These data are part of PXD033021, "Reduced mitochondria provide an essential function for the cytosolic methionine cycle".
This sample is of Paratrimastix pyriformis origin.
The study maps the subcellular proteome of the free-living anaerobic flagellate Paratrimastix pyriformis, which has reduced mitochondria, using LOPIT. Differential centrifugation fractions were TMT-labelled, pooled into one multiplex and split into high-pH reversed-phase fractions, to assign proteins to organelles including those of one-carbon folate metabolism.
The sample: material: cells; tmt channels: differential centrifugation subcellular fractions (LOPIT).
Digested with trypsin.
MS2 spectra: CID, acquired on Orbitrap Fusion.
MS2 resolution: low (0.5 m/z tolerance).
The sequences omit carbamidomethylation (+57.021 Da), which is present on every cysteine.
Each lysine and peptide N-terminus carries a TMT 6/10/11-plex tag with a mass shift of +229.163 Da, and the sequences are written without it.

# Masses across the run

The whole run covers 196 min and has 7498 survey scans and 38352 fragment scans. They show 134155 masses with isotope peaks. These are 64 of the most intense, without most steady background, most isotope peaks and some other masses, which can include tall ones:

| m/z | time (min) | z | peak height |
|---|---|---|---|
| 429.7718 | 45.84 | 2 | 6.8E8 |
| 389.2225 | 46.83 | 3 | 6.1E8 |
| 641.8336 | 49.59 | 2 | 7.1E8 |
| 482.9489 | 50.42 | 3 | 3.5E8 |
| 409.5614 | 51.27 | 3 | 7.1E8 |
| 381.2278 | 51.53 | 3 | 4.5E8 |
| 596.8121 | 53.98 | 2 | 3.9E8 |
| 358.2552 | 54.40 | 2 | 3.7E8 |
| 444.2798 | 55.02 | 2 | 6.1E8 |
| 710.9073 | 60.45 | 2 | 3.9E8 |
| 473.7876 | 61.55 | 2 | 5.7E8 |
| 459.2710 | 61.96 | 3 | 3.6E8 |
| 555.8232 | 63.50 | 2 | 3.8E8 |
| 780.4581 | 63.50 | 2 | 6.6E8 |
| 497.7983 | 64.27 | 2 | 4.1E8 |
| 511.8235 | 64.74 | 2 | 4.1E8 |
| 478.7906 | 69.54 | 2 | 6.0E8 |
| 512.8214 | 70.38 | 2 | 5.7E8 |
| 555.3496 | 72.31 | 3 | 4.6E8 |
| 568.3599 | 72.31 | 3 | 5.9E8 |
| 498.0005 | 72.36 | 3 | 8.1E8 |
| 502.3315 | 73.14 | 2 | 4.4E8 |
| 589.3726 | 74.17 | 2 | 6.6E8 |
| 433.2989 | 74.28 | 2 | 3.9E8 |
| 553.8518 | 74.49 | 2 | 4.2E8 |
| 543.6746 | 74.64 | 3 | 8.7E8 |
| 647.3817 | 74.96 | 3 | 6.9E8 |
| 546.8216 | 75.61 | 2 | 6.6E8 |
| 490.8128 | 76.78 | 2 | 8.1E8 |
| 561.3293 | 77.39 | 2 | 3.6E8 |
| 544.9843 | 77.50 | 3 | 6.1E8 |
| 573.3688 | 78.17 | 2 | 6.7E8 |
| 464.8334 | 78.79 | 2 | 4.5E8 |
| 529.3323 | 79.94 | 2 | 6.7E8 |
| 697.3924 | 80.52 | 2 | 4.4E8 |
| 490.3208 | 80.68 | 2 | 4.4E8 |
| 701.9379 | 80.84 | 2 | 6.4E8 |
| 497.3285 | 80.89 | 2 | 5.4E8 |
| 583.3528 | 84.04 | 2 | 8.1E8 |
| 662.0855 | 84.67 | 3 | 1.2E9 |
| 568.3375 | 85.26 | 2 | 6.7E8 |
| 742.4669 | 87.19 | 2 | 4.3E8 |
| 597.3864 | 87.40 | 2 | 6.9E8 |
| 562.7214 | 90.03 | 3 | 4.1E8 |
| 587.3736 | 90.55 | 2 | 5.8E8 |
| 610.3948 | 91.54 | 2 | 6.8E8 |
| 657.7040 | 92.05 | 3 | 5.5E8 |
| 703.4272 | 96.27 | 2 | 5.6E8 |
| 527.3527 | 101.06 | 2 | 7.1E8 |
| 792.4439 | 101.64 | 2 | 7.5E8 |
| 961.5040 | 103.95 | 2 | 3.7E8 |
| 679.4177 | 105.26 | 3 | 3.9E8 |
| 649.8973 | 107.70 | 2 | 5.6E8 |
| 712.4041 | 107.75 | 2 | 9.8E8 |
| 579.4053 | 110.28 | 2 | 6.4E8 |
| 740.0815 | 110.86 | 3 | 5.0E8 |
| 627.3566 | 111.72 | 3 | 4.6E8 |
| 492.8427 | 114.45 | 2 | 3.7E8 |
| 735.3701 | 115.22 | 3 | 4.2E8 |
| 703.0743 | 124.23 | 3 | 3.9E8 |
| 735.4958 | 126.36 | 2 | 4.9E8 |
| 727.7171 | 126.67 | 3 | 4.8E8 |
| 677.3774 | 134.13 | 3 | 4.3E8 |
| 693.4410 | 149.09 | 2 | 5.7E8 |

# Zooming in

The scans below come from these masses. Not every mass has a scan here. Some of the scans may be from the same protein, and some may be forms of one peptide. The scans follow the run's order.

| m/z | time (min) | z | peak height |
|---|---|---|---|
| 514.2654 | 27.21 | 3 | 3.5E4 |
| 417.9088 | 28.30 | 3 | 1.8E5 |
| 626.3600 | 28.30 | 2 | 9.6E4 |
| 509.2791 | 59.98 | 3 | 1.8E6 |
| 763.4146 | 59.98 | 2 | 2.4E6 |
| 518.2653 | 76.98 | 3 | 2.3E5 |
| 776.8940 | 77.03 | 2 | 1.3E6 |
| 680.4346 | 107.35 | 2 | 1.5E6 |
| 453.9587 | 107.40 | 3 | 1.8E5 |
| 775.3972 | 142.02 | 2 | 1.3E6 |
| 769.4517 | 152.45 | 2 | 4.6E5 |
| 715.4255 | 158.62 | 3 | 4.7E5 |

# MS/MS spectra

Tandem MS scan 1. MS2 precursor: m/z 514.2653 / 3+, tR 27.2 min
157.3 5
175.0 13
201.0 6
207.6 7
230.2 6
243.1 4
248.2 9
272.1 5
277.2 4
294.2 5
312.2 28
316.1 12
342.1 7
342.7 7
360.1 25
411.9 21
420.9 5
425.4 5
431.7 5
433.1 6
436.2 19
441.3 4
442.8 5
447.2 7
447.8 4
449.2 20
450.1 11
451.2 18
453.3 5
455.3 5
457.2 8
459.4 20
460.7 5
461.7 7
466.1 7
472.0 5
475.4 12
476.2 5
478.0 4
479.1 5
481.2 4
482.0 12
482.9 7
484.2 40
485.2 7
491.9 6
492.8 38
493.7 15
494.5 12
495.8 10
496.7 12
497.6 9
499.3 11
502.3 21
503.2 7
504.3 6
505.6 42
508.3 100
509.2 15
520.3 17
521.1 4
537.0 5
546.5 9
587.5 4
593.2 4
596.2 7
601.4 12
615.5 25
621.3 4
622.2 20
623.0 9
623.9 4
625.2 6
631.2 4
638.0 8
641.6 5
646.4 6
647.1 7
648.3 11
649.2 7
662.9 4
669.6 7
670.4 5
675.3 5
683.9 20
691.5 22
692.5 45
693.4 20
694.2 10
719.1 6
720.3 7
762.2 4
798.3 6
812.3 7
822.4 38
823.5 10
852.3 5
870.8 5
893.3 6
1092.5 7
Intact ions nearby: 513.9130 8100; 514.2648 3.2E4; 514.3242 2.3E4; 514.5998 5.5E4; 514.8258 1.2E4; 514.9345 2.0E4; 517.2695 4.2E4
Sequence: QTYAEAQAHHR
ID confidence: secure
Could also be: n/a
From: DUF2428 domain-containing protein (PAPYR_1217, A0ABQ8UUE0)
Annotated peaks:
* 175.0 = y1
* 312.2 = y2
* 449.2 = y3
* 520.3 = y4
* 648.3 = y5
* 360.1 = y6(2+)
* 459.4 = b2
* 622.2 = b3
* 822.4 = b5
* 411.9 = b5(2+)
* 447.2 = b6(2+)
* 1092.5 = b8
* 615.5 = b9(2+)
* 683.9 = b10(2+)
* 451.2 = y8-H2O(2+)
* 502.3 = y4-H2O or b7-H2O(2+)
* 508.3 = precursor-H2O(3+)
* 521.1 = y4 isotope
* 823.5 = b5 isotope

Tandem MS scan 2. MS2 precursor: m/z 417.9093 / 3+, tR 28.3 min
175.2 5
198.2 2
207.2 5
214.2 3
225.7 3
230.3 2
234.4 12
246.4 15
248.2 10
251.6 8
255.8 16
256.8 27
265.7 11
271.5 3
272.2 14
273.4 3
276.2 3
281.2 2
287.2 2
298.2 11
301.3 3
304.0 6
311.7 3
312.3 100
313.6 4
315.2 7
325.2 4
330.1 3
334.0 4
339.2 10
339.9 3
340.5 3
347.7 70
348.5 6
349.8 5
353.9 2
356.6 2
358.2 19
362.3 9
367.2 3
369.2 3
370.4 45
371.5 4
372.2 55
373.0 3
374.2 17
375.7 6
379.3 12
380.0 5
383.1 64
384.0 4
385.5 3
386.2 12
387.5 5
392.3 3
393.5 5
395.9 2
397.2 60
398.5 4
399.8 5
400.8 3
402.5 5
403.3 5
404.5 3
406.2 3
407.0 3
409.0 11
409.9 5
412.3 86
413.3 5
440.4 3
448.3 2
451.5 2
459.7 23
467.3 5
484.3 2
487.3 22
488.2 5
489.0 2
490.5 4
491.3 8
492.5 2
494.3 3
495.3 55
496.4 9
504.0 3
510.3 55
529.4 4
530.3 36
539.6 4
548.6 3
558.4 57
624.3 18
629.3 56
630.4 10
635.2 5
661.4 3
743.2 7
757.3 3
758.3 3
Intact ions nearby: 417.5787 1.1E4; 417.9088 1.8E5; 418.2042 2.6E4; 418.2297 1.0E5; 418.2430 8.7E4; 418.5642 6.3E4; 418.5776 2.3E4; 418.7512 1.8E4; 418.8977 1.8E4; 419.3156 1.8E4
Sequence: QHQAALQAR
ID confidence: secure
Could also be: n/a
From: DUF2428 domain-containing protein (PAPYR_1217, A0ABQ8UUE0)
Annotated peaks:
* 175.2 = y1
* 374.2 = y3
* 487.3 = y4
* 558.4 = y5
* 629.3 = y6
* 379.3 = y7(2+)
* 358.2 = b1
* 495.3 = b2
* 248.2 = b2(2+)
* 312.3 = b3(2+)
* 347.7 = b4(2+)
* 383.1 = b5(2+)
* 530.3 = b8-H2O(2+)
* 467.3 = a2
* 339.2 = b4-NH3(2+) or b4-H2O(2+)
* 488.2 = y4 isotope
* 496.4 = b2 isotope
* 630.4 = y6 isotope

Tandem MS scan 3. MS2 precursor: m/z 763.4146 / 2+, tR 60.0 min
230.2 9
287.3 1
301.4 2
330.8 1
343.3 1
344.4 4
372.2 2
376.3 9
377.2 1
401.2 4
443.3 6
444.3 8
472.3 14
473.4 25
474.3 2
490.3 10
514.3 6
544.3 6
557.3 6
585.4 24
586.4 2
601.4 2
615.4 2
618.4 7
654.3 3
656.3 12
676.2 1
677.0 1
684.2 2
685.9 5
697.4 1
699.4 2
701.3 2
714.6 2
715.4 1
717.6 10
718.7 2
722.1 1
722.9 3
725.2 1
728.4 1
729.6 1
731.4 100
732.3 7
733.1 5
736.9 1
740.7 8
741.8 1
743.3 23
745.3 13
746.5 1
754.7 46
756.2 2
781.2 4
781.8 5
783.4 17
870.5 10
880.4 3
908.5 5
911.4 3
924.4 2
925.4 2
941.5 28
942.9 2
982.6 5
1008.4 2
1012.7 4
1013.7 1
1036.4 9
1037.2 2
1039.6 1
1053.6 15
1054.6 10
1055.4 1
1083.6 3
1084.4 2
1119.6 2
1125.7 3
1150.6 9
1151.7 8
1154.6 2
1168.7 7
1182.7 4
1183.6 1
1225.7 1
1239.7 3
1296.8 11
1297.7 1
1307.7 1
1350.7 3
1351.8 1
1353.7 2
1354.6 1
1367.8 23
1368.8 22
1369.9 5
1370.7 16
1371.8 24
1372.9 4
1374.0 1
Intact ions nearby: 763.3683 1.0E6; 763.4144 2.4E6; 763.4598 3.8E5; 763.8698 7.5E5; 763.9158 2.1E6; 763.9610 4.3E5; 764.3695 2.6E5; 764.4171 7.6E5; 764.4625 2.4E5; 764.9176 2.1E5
Sequence: GGGAICYQNK
ID confidence: secure
Could also be: n/a
From: Deoxyribonuclease II family protein (PAPYR_2179, A0ABQ8UXV4)
Annotated peaks:
* 376.3 = y1
* 490.3 = y2
* 618.4 = y3
* 941.5 = y5
* 1125.7 = y7
* 1182.7 = y8
* 1239.7 = y9
* 344.4 = b2
* 401.2 = b3
* 472.3 = b4
* 585.4 = b5
* 745.3 = b6
* 908.5 = b7
* 1036.4 = b8
* 1150.6 = b9
* 473.4 = y2-NH3
* 924.4 = y5-NH3
* 444.3 = a4
* 754.7 = precursor-H2O(2+)
* 377.2 = y1 isotope
* 474.3 = y2-NH3 isotope
* 586.4 = b5 isotope
* 746.5 = b6 isotope
* 925.4 = y5-NH3 isotope
* 1151.7 = b9 isotope
* 1183.6 = y8 isotope

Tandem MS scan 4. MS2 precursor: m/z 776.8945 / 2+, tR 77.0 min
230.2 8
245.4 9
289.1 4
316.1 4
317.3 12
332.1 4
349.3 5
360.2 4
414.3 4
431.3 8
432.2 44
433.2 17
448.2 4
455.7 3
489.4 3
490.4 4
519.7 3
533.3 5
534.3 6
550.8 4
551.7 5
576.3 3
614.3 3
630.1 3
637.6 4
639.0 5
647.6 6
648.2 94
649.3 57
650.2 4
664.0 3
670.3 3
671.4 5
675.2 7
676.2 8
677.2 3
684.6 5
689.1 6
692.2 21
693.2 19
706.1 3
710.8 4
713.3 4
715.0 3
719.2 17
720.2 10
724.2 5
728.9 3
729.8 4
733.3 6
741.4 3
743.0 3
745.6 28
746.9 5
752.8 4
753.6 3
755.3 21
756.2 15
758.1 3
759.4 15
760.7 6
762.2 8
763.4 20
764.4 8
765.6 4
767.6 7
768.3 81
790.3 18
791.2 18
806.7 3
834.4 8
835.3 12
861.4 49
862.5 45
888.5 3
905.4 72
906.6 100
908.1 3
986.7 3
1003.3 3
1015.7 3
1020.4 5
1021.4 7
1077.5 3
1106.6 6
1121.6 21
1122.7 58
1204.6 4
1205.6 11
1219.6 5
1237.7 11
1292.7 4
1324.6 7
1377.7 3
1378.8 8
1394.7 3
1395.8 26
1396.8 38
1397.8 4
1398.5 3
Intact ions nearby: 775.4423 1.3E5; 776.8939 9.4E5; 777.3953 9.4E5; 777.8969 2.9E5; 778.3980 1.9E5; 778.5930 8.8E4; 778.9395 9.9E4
Sequence: SDTDAAAPFVSSR
ID confidence: secure
Could also be: n/a
From: Processing peptidase alpha subunit (PAPYR_7885, A0ABQ8UBV4)
Annotated peaks:
* 448.2 = y4
* 692.2 = y6
* 763.4 = y7
* 834.4 = y8
* 905.4 = y9
* 1020.4 = y10
* 1121.6 = y11
* 317.3 = b1
* 432.2 = b2
* 533.3 = b3
* 648.2 = b4
* 719.2 = b5
* 790.3 = b6
* 861.4 = b7
* 1204.6 = b10
* 1378.8 = b12
* 332.1 = y3-NH3
* 888.5 = y9-NH3
* 289.1 = a1
* 768.3 = precursor-H2O(2+)
* 433.2 = b2 isotope
* 720.2 = b5 isotope
* 764.4 = y7 isotope

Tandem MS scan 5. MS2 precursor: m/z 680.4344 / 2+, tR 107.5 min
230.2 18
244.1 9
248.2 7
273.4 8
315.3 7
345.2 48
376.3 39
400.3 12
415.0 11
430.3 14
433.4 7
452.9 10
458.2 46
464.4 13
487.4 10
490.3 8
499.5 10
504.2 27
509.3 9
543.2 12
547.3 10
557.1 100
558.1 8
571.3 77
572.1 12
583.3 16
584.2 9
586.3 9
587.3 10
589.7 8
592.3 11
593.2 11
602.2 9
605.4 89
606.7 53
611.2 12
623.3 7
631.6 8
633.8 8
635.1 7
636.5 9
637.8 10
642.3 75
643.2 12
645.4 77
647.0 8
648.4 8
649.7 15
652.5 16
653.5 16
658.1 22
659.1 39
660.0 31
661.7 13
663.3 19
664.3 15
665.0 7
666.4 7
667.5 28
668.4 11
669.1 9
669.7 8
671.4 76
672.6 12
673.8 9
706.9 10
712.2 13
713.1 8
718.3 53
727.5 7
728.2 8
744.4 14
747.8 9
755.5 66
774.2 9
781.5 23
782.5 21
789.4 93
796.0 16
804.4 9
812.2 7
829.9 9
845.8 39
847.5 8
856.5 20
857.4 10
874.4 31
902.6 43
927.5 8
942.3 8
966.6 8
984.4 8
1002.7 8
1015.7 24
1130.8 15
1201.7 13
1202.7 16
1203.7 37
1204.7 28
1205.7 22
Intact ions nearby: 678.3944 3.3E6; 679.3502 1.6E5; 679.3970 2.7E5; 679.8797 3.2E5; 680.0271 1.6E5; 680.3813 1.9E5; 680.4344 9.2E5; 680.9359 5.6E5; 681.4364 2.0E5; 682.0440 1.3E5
Sequence: DLLAITQK
ID confidence: secure
Could also be: n/a
From: Methyltransferase type 12 (PAPYR_4946, A0ABQ8UIU3)
Annotated peaks:
* 376.3 = y1
* 504.2 = y2
* 605.4 = y3
* 718.3 = y4
* 789.4 = y5
* 902.6 = y6
* 1015.7 = y7
* 345.2 = b1
* 458.2 = b2
* 571.3 = b3
* 642.3 = b4
* 755.5 = b5
* 856.5 = b6
* 984.4 = b7
* 966.6 = b7-H2O
* 430.3 = a2
* 543.2 = a3
* 727.5 = a5
* 671.4 = precursor-H2O(2+)
* 572.1 = b3 isotope
* 643.2 = b4 isotope
* 857.4 = b6 isotope

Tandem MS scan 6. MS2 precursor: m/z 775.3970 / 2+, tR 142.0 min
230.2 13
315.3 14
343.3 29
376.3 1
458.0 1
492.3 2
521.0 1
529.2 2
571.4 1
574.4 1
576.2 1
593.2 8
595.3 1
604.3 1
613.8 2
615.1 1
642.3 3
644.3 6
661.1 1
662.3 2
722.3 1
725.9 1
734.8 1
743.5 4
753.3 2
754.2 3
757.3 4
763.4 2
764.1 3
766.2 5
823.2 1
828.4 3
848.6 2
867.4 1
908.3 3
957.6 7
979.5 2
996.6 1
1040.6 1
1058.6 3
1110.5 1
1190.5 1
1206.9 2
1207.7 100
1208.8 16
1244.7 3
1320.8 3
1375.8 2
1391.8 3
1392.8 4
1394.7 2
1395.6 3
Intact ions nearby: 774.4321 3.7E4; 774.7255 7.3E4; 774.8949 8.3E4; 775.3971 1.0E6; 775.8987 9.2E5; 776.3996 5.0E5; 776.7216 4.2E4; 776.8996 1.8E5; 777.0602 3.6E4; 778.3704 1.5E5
Sequence: IPMAWETWMR
ID confidence: secure
Could also be: n/a
From: Deoxyribonuclease II family protein (PAPYR_2179, A0ABQ8UXV4)
Annotated peaks:
* 593.2 = y4
* 908.3 = y6
* 1207.7 = y9
* 343.3 = b1
* 642.3 = b4
* 828.4 = b5
* 957.6 = b6
* 1058.6 = b7
* 1244.7 = b8
* 1375.8 = b9
* 315.3 = a1
* 1208.8 = y9 isotope

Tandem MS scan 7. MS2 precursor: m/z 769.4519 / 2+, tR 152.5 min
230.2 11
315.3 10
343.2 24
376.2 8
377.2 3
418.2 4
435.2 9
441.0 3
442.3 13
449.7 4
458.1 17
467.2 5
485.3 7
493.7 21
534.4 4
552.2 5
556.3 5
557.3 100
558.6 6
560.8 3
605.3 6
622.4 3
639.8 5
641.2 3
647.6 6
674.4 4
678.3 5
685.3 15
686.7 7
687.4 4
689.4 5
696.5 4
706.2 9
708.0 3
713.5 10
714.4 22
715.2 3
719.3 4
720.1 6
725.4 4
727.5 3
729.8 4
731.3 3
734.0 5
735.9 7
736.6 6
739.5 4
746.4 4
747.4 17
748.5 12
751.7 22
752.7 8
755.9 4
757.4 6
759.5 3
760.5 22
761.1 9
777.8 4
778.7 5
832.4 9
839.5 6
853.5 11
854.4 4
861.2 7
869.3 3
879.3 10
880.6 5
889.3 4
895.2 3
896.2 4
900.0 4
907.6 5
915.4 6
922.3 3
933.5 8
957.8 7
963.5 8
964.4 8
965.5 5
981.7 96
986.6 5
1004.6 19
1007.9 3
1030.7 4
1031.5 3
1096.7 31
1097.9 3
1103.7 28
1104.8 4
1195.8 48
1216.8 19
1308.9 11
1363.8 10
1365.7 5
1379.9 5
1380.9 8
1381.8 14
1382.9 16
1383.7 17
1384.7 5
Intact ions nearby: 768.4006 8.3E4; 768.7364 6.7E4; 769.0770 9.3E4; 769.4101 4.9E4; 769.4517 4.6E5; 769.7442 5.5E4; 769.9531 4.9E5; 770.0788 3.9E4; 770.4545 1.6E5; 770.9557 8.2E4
Sequence: LVDQFTAVLFR
ID confidence: secure
Could also be: n/a
From: DUF2428 domain-containing protein (PAPYR_1217, A0ABQ8UUE0)
Annotated peaks:
* 435.2 = y3
* 534.4 = y4
* 605.3 = y5
* 853.5 = y7
* 981.7 = y8
* 1096.7 = y9
* 1195.8 = y10
* 343.2 = b1
* 442.3 = b2
* 557.3 = b3
* 685.3 = b4
* 832.4 = b5
* 933.5 = b6
* 1004.6 = b7
* 1103.7 = b8
* 1216.8 = b9
* 1363.8 = b10
* 689.4 = y6-NH3
* 915.4 = b6-H2O
* 986.6 = b7-H2O
* 315.3 = a1
* 760.5 = precursor-H2O(2+)
* 854.4 = y7 isotope
* 1097.9 = y9 isotope
* 1104.8 = b8 isotope

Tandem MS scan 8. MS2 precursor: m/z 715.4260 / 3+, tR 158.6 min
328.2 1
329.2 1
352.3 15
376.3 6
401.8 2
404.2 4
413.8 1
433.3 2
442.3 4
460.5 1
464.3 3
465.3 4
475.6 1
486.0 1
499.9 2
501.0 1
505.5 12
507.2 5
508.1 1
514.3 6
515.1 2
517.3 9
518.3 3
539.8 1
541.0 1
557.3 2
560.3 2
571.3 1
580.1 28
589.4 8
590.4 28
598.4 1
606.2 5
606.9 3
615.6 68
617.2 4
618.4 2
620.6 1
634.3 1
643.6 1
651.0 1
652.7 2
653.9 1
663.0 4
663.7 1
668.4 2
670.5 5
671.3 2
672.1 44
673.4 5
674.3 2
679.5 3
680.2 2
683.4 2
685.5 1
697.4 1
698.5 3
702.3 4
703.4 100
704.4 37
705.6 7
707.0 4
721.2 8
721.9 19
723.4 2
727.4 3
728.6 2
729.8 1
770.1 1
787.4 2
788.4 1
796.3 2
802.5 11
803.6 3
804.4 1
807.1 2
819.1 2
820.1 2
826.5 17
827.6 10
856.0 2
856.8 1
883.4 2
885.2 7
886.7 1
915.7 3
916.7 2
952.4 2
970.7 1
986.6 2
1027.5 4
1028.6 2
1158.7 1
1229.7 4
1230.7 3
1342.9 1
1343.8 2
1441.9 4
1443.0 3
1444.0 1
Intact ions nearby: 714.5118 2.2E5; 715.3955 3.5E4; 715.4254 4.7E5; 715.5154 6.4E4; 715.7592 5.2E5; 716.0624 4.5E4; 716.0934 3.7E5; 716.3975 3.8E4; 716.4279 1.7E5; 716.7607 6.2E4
Sequence: VLDLGVGSGMALVPVMK
ID confidence: secure
Could also be: n/a
From: Methyltransferase type 12 (PAPYR_4946, A0ABQ8UIU3)
Annotated peaks:
* 376.3 = y1
* 507.2 = y2
* 703.4 = y4
* 352.3 = y4(2+)
* 802.5 = y5
* 915.7 = y6
* 986.6 = y7
* 442.3 = b2
* 557.3 = b3
* 670.5 = b4
* 727.4 = b5
* 826.5 = b6
* 1027.5 = b9
* 514.3 = b9(2+)
* 580.1 = b10(2+)
* 1229.7 = b11
* 615.6 = b11(2+)
* 672.1 = b12(2+)
* 1441.9 = b13
* 721.9 = b13(2+)
* 589.4 = y3-NH3
* 505.5 = b9-H2O(2+)
* 663.0 = b12-H2O(2+)
* 508.1 = y2 isotope
* 671.3 = b4 isotope
* 704.4 = y4 isotope
* 803.6 = y5 isotope
* 827.6 = b6 isotope
* 916.7 = y6 isotope
* 1028.6 = b9 isotope
* 1230.7 = b11 isotope
* 1443.0 = b13 isotope

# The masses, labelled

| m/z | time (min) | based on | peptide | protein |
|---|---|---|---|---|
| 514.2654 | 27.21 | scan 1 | QTYAEAQAHHR | DUF2428 domain-containing protein (A0ABQ8UUE0) |
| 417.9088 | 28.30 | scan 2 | QHQAALQAR | DUF2428 domain-containing protein (A0ABQ8UUE0) |
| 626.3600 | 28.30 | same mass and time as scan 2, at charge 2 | QHQAALQAR | DUF2428 domain-containing protein (A0ABQ8UUE0) |
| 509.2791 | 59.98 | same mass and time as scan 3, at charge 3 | GGGAICYQNK | Deoxyribonuclease II family protein (A0ABQ8UXV4) |
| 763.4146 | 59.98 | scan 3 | GGGAICYQNK | Deoxyribonuclease II family protein (A0ABQ8UXV4) |
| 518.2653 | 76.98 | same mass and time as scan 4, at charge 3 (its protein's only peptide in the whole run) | SDTDAAAPFVSSR | Processing peptidase alpha subunit (A0ABQ8UBV4) (rests on one peptide) |
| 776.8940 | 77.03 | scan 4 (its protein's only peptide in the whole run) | SDTDAAAPFVSSR | Processing peptidase alpha subunit (A0ABQ8UBV4) (rests on one peptide) |
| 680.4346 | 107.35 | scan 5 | DLLAITQK | Methyltransferase type 12 (A0ABQ8UIU3) |
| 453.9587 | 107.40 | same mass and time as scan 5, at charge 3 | DLLAITQK | Methyltransferase type 12 (A0ABQ8UIU3) |
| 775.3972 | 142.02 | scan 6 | IPMAWETWMR | Deoxyribonuclease II family protein (A0ABQ8UXV4) |
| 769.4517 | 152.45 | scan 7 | LVDQFTAVLFR | DUF2428 domain-containing protein (A0ABQ8UUE0) |
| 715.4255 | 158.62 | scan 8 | VLDLGVGSGMALVPVMK | Methyltransferase type 12 (A0ABQ8UIU3) |

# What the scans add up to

- Scans 1, 2 and 7: 3 peptides of DUF2428 domain-containing protein (PAPYR_1217, A0ABQ8UUE0). These scans cover residues 43-53, 413-421 and 2498-2508 of its 3139 residues.
- Scans 3 and 6: 2 peptides of Deoxyribonuclease II family protein (PAPYR_2179, A0ABQ8UXV4). These scans cover residues 536-545 and 608-617 of its 633 residues.
- Scans 5 and 8: 2 peptides of Methyltransferase type 12 (PAPYR_4946, A0ABQ8UIU3). These scans cover residues 65-81 and 98-105 of its 809 residues.